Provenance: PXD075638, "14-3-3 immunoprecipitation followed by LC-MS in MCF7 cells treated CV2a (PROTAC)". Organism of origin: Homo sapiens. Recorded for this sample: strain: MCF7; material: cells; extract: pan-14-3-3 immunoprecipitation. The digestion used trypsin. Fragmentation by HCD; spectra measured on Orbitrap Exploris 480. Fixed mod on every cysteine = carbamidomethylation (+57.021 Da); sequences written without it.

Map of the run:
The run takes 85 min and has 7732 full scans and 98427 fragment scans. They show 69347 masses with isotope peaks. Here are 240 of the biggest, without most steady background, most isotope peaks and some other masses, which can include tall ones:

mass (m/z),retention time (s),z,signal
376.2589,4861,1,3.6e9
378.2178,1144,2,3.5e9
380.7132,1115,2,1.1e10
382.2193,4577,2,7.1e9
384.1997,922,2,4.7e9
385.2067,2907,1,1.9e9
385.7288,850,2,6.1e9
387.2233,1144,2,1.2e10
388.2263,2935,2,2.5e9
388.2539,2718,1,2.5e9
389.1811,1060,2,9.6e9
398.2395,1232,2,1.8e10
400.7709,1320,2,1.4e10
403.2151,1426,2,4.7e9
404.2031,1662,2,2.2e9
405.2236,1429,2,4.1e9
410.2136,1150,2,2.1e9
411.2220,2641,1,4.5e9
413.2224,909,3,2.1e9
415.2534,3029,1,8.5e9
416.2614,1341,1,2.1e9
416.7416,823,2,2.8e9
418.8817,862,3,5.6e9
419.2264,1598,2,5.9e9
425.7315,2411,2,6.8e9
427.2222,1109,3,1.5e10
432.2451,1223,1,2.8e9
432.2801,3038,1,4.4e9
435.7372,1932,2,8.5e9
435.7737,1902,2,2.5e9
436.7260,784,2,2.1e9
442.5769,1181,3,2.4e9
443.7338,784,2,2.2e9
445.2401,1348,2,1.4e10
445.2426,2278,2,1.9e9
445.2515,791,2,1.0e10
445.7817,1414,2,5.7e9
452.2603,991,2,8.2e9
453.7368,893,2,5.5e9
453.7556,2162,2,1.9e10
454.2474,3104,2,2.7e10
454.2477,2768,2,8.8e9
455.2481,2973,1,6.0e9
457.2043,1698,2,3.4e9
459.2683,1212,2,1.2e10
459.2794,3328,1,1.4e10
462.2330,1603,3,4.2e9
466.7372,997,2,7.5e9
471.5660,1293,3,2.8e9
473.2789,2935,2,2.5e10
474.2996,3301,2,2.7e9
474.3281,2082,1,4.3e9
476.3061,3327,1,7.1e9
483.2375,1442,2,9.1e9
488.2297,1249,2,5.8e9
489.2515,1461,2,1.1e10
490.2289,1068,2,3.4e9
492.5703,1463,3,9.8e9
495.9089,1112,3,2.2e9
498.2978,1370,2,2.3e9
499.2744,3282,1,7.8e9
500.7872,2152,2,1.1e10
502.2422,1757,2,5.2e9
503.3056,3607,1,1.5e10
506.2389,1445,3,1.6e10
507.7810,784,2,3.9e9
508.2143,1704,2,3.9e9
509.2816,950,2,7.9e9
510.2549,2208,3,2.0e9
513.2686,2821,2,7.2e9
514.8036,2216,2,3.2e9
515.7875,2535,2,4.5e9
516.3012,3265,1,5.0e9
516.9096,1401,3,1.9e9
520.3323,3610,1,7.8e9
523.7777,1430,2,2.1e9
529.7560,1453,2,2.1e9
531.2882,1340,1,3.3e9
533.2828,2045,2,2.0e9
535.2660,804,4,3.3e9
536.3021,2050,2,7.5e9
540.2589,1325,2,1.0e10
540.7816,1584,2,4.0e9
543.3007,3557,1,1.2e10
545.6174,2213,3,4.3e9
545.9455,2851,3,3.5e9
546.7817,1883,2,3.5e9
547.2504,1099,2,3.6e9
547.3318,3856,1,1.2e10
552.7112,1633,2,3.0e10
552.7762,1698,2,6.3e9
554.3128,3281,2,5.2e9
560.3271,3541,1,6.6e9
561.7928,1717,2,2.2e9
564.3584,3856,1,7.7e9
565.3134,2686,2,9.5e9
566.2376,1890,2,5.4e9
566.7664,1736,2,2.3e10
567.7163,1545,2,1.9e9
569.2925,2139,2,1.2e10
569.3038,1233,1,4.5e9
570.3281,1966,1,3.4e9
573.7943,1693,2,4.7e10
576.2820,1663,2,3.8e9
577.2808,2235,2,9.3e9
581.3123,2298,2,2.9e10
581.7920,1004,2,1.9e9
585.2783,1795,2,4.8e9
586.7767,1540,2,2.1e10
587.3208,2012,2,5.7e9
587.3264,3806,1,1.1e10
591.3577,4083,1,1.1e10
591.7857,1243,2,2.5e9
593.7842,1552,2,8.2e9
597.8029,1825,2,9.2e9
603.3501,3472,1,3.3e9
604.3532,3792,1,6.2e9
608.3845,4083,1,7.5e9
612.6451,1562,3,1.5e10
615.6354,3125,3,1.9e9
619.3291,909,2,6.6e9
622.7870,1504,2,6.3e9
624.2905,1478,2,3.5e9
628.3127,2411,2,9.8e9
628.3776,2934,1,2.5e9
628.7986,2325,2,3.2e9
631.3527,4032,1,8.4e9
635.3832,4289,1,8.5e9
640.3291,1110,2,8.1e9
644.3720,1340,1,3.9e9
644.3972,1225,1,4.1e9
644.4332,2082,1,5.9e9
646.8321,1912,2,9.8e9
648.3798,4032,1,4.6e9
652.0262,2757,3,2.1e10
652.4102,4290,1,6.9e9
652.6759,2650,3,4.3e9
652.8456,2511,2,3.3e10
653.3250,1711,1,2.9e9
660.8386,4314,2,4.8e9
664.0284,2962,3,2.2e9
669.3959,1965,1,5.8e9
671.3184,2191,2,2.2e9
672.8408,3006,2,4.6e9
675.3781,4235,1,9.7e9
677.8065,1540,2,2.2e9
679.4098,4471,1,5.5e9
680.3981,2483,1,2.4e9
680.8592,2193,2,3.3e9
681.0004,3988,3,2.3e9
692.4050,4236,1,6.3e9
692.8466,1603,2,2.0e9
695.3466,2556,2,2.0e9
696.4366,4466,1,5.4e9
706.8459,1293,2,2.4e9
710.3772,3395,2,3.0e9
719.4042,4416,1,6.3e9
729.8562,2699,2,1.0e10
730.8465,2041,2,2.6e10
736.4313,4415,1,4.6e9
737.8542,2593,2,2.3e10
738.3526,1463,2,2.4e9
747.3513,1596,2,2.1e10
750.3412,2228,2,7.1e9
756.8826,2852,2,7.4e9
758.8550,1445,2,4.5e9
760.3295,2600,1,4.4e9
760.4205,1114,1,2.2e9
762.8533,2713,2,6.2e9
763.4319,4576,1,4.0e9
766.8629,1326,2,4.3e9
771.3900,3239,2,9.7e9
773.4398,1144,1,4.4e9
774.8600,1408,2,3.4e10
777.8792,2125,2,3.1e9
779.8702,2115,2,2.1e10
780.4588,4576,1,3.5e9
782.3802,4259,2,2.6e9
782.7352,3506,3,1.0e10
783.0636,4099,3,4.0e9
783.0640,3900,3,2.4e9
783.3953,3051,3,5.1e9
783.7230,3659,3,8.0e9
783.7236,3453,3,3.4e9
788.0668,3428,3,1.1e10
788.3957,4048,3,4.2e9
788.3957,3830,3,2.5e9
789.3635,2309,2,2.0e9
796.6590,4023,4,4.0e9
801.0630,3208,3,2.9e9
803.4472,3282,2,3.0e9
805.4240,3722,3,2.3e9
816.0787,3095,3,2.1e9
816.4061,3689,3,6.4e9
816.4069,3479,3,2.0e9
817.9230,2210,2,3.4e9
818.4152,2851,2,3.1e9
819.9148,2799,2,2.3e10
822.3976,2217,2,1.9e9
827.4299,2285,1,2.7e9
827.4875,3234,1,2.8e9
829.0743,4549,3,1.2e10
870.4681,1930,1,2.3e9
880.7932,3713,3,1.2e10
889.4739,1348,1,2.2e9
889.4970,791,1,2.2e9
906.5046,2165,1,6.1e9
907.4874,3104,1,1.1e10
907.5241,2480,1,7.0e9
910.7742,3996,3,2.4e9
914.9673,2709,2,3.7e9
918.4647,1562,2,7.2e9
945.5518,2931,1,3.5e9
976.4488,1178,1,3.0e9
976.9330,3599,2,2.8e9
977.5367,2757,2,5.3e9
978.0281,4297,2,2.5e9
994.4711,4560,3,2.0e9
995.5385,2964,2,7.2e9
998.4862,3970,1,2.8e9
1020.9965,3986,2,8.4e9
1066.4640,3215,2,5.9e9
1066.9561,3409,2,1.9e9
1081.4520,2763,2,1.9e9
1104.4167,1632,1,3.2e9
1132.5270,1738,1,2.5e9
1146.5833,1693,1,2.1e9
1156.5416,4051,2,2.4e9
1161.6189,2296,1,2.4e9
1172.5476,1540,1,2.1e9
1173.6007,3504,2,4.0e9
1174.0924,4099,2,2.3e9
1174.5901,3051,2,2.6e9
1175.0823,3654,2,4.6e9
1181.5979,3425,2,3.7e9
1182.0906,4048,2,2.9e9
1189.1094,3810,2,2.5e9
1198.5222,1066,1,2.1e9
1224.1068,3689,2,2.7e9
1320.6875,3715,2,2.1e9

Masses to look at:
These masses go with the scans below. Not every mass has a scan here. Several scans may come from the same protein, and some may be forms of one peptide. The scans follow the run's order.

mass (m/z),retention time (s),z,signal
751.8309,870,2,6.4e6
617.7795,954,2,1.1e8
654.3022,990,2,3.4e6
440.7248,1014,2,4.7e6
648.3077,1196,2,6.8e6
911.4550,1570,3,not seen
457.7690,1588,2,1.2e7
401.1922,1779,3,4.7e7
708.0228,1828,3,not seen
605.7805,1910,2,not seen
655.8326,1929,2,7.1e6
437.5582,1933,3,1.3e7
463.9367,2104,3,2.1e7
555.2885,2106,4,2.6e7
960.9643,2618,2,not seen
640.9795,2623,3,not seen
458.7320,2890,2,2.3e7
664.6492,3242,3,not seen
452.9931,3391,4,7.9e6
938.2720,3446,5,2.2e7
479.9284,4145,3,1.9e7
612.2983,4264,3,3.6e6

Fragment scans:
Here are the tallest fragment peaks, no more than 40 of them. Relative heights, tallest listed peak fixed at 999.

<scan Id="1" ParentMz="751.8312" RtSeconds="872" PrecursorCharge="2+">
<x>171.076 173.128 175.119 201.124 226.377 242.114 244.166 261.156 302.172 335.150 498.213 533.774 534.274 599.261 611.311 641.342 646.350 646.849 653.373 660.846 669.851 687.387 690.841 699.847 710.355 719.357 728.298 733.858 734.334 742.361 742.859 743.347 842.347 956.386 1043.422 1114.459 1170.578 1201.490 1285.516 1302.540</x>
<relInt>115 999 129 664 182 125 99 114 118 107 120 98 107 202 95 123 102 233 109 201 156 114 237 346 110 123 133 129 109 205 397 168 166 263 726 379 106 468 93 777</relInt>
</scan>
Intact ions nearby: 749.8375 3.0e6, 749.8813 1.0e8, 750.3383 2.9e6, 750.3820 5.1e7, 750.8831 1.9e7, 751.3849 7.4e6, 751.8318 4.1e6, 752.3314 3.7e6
Marked peaks:
175.119 → y1 +R
335.150 → y2 +C
498.213 → y3 +Y
599.261 → y4 +T
728.298 → y5 +E
842.347 → y6 +N
956.386 → y7 +N
1043.422 → y8 +S
1114.459 → y9 +A
1201.490 → y10 +S
1302.540 → y11 +T
201.124 → b2 +TV
302.172 → b3 +T
1285.516 → y11-NH3
173.128 → a2
Top candidate: TVTSASNNETYCR, probability 99%
Source protein: Atypical chemokine receptor 3 (ACKR3, P25106)

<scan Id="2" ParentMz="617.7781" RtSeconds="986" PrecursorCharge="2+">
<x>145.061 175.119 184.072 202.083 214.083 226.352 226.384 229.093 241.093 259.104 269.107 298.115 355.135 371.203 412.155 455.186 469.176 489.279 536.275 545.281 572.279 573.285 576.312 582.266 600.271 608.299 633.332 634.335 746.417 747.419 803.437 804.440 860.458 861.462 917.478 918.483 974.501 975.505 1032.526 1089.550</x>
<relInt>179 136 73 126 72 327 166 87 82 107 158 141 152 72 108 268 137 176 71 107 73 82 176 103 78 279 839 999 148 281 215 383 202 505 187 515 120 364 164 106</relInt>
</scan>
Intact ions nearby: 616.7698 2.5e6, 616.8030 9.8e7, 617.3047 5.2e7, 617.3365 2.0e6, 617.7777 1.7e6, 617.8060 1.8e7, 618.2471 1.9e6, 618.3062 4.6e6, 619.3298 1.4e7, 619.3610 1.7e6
Marked peaks:
175.119 → y1 +R
Top candidate: ELGQCVNGDSR, probability 60%
Source protein: Pleckstrin homology domain-containing family A member 7 (PLEKHA7, Q6IQ23), if the peptide is right

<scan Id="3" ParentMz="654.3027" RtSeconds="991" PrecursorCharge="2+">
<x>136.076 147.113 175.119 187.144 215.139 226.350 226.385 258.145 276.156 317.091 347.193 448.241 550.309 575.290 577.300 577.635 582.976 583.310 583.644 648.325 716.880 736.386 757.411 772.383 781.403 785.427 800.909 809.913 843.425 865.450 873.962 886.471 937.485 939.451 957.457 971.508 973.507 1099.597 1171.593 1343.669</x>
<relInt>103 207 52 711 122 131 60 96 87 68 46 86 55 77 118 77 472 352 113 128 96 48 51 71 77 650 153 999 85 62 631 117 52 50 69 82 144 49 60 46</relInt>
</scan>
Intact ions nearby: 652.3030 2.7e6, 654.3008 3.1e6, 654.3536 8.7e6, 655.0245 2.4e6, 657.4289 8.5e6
Marked peaks:
175.119 → y1 +R
575.290 → y5
785.427 → y7 +PL
886.471 → y8 +T
973.507 → y9 +S
317.091 → b3-H2O
Top candidate: SSCSTPLSQANR, probability 90%
Source protein: Eukaryotic translation initiation factor 4E transporter (EIF4ENIF1, Q9NRA8)

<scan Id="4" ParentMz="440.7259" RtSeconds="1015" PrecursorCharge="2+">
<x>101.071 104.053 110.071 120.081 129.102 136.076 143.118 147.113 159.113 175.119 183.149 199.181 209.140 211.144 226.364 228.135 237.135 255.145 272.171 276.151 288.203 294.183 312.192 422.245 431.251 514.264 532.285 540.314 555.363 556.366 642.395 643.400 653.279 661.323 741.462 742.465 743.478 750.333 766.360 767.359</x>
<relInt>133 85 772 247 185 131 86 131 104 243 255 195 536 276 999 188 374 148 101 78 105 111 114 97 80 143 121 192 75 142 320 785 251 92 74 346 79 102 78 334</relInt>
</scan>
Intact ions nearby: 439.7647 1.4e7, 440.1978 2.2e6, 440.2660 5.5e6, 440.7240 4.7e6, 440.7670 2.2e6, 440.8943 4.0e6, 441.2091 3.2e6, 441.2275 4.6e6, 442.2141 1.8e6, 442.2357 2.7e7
Marked peaks:
147.113 → y1 +K
276.151 → y2 +E
767.359 → y6
228.135 → b2 +IN
129.102 → y1-H2O
750.333 → y6-NH3
136.076 → imm Y
Top candidate: INDYVEK, probability 75%
Source protein: Alpha-1-antiproteinase (SERPINA1, P34955, Bos taurus), a common contaminant, if the peptide is right

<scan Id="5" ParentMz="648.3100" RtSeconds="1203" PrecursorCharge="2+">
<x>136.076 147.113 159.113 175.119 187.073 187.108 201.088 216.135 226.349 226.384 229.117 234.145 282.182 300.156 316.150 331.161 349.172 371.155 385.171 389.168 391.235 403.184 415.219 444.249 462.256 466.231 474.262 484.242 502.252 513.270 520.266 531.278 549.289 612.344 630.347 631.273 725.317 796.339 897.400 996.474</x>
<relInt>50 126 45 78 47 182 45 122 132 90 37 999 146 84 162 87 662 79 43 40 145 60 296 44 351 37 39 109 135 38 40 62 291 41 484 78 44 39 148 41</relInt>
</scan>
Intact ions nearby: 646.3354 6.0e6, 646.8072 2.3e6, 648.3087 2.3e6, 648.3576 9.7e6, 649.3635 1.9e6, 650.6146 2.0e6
Marked peaks:
147.113 → y1 +K
725.317 → y6
796.339 → y7 +A
897.400 → y8 +T
996.474 → y9 +V
187.073 → b2 +GE
300.156 → b3 +L
Top candidate: GELVTASTTCEK, probability 90%
Source protein: Microtubule-associated tumor suppressor 1 (MTUS1, Q9ULD2)

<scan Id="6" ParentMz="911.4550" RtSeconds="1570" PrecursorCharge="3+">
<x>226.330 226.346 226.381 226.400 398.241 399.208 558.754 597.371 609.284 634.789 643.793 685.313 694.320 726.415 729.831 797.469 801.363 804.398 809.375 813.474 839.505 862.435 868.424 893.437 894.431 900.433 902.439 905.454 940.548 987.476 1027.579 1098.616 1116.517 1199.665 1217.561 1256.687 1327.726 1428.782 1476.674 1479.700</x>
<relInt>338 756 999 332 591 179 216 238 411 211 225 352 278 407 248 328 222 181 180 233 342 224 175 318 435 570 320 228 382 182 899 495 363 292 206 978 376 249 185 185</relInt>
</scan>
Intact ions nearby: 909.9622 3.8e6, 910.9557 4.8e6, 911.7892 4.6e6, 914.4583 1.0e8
Marked peaks:
398.241 → y4
597.371 → y6 +AK
726.415 → y7 +E
839.505 → y8 +L
940.548 → y9 +T
1027.579 → y10 +S
1098.616 → y11 +A
1199.665 → y12 +T
1256.687 → y13 +G
1327.726 → y14 +A
1428.782 → y15 +T
399.208 → b3 +NQR
801.363 → b7
900.433 → b8 +V
987.476 → b9 +S
1116.517 → b10 +E
558.754 → b10 2+
1217.561 → b11 +T
609.284 → b11 2+
1476.674 → b14 +STA
643.793 → b12-H2O 2+
694.320 → b13-H2O 2+
729.831 → b14-H2O 2+
809.375 → b16-NH3 2+
905.454 → precursor-H2O 3+
Top candidate: NQRPSSMVSETSTAGTASTLEAKPGPK, probability 99%
Source protein: Pleckstrin homology domain-containing family A member 7 (PLEKHA7, Q6IQ23)

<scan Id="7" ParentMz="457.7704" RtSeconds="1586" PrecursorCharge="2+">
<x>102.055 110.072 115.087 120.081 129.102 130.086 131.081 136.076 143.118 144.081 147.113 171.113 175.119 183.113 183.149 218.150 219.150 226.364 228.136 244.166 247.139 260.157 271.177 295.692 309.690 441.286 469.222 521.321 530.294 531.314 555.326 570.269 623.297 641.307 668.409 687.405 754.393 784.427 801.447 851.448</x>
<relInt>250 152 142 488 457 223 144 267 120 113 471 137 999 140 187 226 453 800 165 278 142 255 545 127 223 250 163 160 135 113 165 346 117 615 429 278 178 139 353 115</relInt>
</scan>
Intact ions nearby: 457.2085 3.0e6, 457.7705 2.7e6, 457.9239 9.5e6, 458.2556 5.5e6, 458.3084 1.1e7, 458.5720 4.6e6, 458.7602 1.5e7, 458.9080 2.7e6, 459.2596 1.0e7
Marked peaks:
147.113 → y1 +K
218.150 → y2 +A
687.405 → y6
801.447 → y7 +N
228.136 → b2 +LN
129.102 → y1-H2O
130.086 → y1-NH3
784.427 → y7-NH3
102.055 → imm E
Top candidate: LNNELLAK, probability 90%; or LNQLVEAK, probability 10%
The fragments do not clearly separate these candidates.
Source protein: Alpha-1-antiproteinase (SERPINA1, P34955, Bos taurus), a common contaminant
Probable co-eluting peptide: KHGVVPLATYMR [z=3] - y1 175.119, y3 469.222, b5 521.321, y4 570.269, y5 641.307, y6 754.393, y7 851.448

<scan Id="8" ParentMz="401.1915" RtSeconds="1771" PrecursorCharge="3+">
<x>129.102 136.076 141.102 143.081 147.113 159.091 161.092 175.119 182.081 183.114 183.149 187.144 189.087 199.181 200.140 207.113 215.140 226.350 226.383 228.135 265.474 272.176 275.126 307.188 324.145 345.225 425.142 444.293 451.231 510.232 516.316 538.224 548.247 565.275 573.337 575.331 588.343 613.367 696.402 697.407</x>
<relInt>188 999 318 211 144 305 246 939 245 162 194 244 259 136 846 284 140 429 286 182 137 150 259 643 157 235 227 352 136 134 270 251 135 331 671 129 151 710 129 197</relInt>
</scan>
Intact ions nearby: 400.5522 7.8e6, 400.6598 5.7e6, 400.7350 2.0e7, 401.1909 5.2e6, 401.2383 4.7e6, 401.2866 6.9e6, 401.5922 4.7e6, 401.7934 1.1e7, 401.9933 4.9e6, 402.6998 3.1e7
Marked peaks:
175.119 → y1 +R
451.231 → y3 +FE
565.275 → y4 +N
425.142 → b4
538.224 → b5 +I
548.247 → y4-NH3
510.232 → a5
Top candidate: GHDDIVNFER, probability 99%
Source protein: Pleckstrin homology domain-containing family A member 7 (PLEKHA7, Q6IQ23)

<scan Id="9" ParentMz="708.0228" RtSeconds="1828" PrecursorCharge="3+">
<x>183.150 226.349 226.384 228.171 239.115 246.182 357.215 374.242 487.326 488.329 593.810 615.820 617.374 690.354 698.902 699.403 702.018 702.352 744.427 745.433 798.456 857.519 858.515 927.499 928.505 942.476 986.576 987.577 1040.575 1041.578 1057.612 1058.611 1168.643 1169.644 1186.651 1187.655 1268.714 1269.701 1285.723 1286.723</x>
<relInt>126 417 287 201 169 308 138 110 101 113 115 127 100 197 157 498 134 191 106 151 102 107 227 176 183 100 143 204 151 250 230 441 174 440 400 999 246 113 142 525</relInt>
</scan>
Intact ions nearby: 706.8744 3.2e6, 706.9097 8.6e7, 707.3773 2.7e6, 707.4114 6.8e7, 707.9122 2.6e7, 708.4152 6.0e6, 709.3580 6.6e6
Marked peaks:
942.476 → y15 2+
239.115 → b2 +HT
690.354 → y5-NH3
702.018 → precursor-H2O 3+
702.352 → precursor-NH3 3+
Top candidate: HTVVHLACICHSFHYIK, probability 60%
Source protein: Very-long-chain enoyl-CoA reductase (TECR, Q9NZ01), if the peptide is right
Probable co-eluting peptide: KVEAQLQELQVK [z=2] - b2 228.171, y2 246.182, b3 357.215, y3 374.242, y4 487.326, y6 744.427

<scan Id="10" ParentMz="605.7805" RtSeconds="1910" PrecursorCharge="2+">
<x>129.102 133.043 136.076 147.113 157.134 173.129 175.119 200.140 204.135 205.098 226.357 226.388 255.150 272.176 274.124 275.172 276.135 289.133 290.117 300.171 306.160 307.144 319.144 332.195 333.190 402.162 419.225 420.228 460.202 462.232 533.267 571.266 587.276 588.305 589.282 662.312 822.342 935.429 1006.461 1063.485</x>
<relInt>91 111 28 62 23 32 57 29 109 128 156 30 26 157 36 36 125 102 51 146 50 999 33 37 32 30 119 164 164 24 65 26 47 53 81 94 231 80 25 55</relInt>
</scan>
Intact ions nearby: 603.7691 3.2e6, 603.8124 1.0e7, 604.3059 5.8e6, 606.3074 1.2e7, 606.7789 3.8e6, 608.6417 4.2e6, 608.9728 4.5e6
Marked peaks:
175.119 → y1 +R
333.190 → y3 +TG
462.232 → y4 +E
533.267 → y5 +A
662.312 → y6 +E
822.342 → y7 +C
935.429 → y8 +L
1006.461 → y9 +A
1063.485 → y10 +G
205.098 → b2 +FG
276.135 → b3 +A
133.043 → imm C(cam)
Top candidate: FGALCEAETGR, probability 99%
Source protein: Agrin (AGRN, O00468)

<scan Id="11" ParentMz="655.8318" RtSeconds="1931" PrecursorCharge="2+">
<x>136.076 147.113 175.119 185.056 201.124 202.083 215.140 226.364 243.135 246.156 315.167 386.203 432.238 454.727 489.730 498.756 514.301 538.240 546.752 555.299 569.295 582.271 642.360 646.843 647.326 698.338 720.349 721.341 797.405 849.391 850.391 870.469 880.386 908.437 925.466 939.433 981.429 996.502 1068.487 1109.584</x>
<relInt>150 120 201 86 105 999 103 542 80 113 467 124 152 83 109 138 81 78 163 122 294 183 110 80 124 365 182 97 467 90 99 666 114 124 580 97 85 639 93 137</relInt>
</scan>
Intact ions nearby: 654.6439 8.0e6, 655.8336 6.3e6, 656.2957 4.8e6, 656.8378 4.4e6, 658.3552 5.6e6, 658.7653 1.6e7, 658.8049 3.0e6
Marked peaks:
175.119 → y1 +R
246.156 → y2 +A
432.238 → y3 +W
569.295 → y4 +H
698.338 → y5 +E
797.405 → y6 +V
925.466 → y7 +Q
996.502 → y8 +A
498.756 → y8 2+
1109.584 → y9 +L
555.299 → y9 2+
202.083 → b2 +SN
315.167 → b3 +L
386.203 → b4 +A
908.437 → y7-NH3
454.727 → y7-NH3 2+
185.056 → b2-NH3
647.326 → precursor-NH3 2+
Top candidate: SNLAQVEHWAR, probability 99%
Source protein: Pleckstrin homology domain-containing family A member 7 (PLEKHA7, Q6IQ23)

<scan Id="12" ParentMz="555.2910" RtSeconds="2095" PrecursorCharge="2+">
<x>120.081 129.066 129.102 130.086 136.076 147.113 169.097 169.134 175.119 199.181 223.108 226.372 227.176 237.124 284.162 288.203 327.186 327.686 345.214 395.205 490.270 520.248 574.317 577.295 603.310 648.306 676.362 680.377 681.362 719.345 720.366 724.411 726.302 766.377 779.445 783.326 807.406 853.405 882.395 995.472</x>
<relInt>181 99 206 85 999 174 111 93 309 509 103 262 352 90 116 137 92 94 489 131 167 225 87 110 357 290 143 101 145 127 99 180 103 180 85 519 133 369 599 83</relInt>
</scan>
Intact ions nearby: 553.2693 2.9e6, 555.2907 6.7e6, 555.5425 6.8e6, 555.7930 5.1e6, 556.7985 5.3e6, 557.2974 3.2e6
Marked peaks: none
Top candidate: not identified

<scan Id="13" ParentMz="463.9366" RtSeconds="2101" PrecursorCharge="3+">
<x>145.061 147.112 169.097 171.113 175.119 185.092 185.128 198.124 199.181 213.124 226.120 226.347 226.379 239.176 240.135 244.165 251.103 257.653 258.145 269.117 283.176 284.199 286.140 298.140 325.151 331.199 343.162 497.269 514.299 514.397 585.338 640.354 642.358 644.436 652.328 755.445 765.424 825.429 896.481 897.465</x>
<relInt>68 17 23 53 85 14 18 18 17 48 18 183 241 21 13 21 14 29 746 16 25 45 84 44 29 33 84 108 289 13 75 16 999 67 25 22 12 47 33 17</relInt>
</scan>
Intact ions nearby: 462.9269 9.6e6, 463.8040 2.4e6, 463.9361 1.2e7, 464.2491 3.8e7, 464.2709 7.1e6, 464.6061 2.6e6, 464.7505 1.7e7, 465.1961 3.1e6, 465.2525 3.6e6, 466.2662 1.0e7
Marked peaks:
175.119 → y1 +R
640.354 → y5
825.429 → y8 +GGA
896.481 → y9 +A
497.269 → y10 2+ +P
171.113 → b2 +VA
284.199 → b3 +L
Top candidate: VALLPAGGALQHSR, probability 90%
Source protein: Insulin receptor substrate 2 (IRS2, Q9Y4H2)

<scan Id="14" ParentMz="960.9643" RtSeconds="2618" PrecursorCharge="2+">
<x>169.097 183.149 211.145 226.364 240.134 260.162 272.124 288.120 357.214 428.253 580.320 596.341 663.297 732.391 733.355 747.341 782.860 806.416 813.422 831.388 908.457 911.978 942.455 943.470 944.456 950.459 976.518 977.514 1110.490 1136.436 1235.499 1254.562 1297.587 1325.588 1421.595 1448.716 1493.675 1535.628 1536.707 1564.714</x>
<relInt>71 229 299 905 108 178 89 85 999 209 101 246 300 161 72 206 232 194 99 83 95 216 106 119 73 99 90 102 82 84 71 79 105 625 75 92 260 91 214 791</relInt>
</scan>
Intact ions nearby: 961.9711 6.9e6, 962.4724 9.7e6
Marked peaks:
260.162 → y2 +LQ
357.214 → y3 +P
428.253 → y4 +A
596.341 → y6 +PA
950.459 → b7
1110.490 → b8 +C
1254.562 → b10 +SG
1325.588 → b11 +A
663.297 → b11 2+
1493.675 → b13 +PA
747.341 → b13 2+
1564.714 → b14 +A
782.860 → b14 2+
831.388 → b15 2+ +P
1297.587 → a11
169.097 → internal-AP
183.149 → internal-PL-CO
211.145 → internal-PL
240.134 → internal-APA
Top candidate: WLNVHYHCSGAPAAPLQ, probability 90%
Source protein: Calcium/calmodulin-dependent protein kinase type II subunit gamma (CAMK2G, Q13555)

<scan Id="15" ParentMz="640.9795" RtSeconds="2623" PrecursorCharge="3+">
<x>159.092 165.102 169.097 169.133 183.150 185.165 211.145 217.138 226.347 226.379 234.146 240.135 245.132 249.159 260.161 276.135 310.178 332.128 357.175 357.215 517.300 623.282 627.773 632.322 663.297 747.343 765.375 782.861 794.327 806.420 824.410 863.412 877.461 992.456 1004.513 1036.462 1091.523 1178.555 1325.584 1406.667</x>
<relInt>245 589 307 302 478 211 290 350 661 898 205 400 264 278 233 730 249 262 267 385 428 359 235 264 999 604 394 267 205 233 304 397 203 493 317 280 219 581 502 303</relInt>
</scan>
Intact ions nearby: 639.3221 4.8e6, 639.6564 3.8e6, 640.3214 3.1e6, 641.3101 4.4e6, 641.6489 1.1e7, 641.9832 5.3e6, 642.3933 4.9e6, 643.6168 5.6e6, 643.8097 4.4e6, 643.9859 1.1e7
Same neutral mass as scan 14, in a different charge state and at about the same time. Recurring here: that scan's b11, b11 2+, b13 2+, b14 2+, y2 and y3.
Marked peaks:
260.161 → y2 +LQ
357.215 → y3 +P
627.773 → b10 2+
1325.584 → b11 +A
663.297 → b11 2+
747.343 → b13 2+ +PA
782.861 → b14 2+ +A
240.135 → internal-APA
159.092 → imm W
Top candidate: WLNVHYHCSGAPAAPLQ, probability 90%
Source protein: Calcium/calmodulin-dependent protein kinase type II subunit gamma (CAMK2G, Q13555)
Probable co-eluting peptide: FQIQDISVETEDNKEK [z=3] - b2 276.135, y7 863.412, y8 992.456, y9 1091.523, y10 1178.555, y12 1406.667

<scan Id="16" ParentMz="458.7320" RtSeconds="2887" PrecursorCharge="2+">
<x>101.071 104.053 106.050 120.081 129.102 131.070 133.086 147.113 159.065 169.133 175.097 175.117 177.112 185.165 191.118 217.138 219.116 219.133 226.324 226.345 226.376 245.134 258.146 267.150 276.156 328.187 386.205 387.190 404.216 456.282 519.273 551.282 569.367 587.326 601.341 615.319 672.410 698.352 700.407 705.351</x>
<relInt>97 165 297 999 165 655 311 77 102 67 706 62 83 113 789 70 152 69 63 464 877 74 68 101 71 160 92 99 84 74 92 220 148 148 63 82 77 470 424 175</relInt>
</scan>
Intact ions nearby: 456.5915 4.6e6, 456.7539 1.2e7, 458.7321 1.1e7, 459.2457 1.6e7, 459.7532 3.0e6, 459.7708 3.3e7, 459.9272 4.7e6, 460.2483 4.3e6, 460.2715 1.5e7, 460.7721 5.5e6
Marked peaks:
147.113 → y1 +K
276.156 → y2 +E
404.216 → y3 +Q
551.282 → y4 +F
698.352 → y5 +F
219.116 → b2 +AF
129.102 → y1-H2O
258.146 → y2-H2O
386.205 → y3-H2O
387.190 → y3-NH3
191.118 → a2
101.071 → imm Q
120.081 → imm F
Top candidate: AFFFQEK, probability 99%
Source protein: Pleckstrin homology domain-containing family A member 7 (PLEKHA7, Q6IQ23)

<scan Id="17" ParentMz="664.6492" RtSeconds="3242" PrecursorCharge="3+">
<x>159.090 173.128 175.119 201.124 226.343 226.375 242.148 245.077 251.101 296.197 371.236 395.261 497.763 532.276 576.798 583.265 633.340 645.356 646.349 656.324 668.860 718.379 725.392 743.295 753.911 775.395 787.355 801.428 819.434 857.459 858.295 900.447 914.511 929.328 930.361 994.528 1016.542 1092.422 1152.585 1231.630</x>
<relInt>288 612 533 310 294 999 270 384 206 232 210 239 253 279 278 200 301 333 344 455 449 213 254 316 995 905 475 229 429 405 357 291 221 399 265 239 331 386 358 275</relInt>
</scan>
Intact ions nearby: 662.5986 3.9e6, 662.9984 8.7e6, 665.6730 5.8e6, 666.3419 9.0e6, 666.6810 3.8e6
Marked peaks:
175.119 → y1 +R
718.379 → y6
775.395 → y7 +G
Top candidate: FGHPCSMLSSLGSEVVER, probability 60%
Source protein: Immunoglobulin-like domain-containing receptor 1 (ILDR1, Q86SU0), if the peptide is right

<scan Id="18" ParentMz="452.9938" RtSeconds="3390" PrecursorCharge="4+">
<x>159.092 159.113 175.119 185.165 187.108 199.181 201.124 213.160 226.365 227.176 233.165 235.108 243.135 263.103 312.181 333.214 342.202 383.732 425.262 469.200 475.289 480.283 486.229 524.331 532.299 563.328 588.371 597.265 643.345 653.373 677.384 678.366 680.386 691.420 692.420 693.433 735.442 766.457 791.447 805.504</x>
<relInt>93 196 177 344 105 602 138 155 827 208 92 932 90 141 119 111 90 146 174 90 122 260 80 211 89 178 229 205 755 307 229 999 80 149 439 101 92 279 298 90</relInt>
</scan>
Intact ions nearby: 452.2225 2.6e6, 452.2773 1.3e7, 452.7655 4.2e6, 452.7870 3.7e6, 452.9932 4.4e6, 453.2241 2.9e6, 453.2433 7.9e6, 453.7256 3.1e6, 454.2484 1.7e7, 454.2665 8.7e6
Marked peaks:
175.119 → y1 +R
312.181 → y2 +H
425.262 → y3 +L
524.331 → y4 +V
653.373 → y5 +E
766.457 → y6 +L
383.732 → y6 2+
532.299 → y9-H2O 2+
469.200 → b4-H2O
235.108 → b4-H2O 2+
597.265 → b5-H2O
342.202 → internal-VLE
486.229 → internal-NKDQ
Top candidate: ENKDQLESVLEVLHR, probability 90%
Source protein: Pleckstrin homology domain-containing family A member 7 (PLEKHA7, Q6IQ23)

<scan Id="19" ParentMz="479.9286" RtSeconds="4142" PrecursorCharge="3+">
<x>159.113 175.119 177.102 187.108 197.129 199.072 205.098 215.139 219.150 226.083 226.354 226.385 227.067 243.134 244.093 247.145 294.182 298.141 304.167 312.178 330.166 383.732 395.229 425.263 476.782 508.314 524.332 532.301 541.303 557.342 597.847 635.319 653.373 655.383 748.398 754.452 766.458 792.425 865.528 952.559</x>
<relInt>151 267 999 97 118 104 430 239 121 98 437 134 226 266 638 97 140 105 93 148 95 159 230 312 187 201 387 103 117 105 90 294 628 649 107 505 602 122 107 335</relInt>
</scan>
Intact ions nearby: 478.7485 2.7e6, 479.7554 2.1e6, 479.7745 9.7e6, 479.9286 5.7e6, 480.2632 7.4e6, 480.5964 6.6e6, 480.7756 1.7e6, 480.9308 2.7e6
Relative to scan 18, the neutral mass is about 371.18 Da lighter. Shared peaks include scan 18's y1, y2, y3, y4, y5, y6 and y6 2+.
Marked peaks:
175.119 → y1 +R
312.178 → y2 +H
425.263 → y3 +L
524.332 → y4 +V
653.373 → y5 +E
766.458 → y6 +L
383.732 → y6 2+
865.528 → y7 +V
952.559 → y8 +S
476.782 → y8 2+
541.303 → y9 2+ +E
597.847 → y10 2+ +L
244.093 → b2 +DQ
532.301 → y9-H2O 2+
226.083 → b2-H2O
227.067 → b2-NH3
159.113 → internal-SV-CO
187.108 → internal-SV
215.139 → internal-LE-CO
243.134 → internal-LE
330.166 → internal-LES
Top candidate: DQLESVLEVLHR, probability 99%
Source protein: Pleckstrin homology domain-containing family A member 7 (PLEKHA7, Q6IQ23)
Probable co-eluting peptide: GFVFITFK [z=2] - b2 205.098, y2 294.182, b3 304.167, y3 395.229, y4 508.314, y5 655.383, y6 754.452

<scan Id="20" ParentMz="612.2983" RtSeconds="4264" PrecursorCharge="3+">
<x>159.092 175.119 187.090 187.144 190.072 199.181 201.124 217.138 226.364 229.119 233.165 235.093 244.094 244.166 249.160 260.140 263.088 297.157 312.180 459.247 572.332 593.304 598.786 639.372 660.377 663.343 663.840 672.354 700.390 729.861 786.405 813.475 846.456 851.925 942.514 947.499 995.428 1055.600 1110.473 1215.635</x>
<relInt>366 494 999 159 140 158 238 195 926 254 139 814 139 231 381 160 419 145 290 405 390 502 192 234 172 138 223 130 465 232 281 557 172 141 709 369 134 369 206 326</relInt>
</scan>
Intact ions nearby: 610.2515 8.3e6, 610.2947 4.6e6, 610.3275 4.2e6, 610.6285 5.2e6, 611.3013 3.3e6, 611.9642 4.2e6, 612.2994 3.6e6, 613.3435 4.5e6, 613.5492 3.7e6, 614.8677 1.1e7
Marked peaks: none
Top candidate: unidentified
Some peaks fit a peptide that may have been co-isolated: MMLDQCLELQLFHR [z=3] - y1 175.119, b2 263.088, y2 312.180, y3 459.247, y4 572.332, y5 700.390, y6 813.475, y7 942.514, y8 1055.600, y9 1215.635

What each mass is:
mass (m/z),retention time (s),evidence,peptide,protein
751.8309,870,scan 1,TVTSASNNETYCR,ACKR3
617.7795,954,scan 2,ELGQCVNGDSR (uncertain),"PLEKHA7, if the peptide is right"
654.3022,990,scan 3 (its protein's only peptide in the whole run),SSCSTPLSQANR,EIF4ENIF1 (rests on one peptide)
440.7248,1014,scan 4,INDYVEK (uncertain),"SERPINA1 of Bos taurus, a contaminant, if the peptide is right"
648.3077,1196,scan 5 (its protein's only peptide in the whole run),GELVTASTTCEK,MTUS1 (rests on one peptide)
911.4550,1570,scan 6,NQRPSSMVSETSTAGTASTLEAKPGPK,PLEKHA7
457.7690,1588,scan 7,LNNELLAK,"SERPINA1 of Bos taurus, a contaminant"
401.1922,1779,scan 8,GHDDIVNFER,PLEKHA7
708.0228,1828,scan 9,HTVVHLACICHSFHYIK (uncertain),"TECR, if the peptide is right"
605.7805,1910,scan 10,FGALCEAETGR,AGRN
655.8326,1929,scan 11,SNLAQVEHWAR,PLEKHA7
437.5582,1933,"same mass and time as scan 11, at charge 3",SNLAQVEHWAR,PLEKHA7
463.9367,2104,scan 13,VALLPAGGALQHSR,IRS2
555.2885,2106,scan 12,unknown,-
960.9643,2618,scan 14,WLNVHYHCSGAPAAPLQ,CAMK2G
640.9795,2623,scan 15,WLNVHYHCSGAPAAPLQ,CAMK2G
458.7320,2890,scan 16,AFFFQEK,PLEKHA7
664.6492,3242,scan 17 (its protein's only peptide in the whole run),FGHPCSMLSSLGSEVVER (uncertain),"ILDR1, if the peptide is right (rests on one peptide)"
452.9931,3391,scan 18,ENKDQLESVLEVLHR,PLEKHA7
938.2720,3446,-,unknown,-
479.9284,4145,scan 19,DQLESVLEVLHR,PLEKHA7
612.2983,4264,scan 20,unknown,-

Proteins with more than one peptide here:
- Scans 6, 8, 11, 16, 18 and 19: 6 peptides of Pleckstrin homology domain-containing family A member 7 (PLEKHA7, Q6IQ23). These scans cover residues 113-139, 328-337, 430-440, 717-731 and 799-805 of its 1121 residues. Scan 2 may belong here too.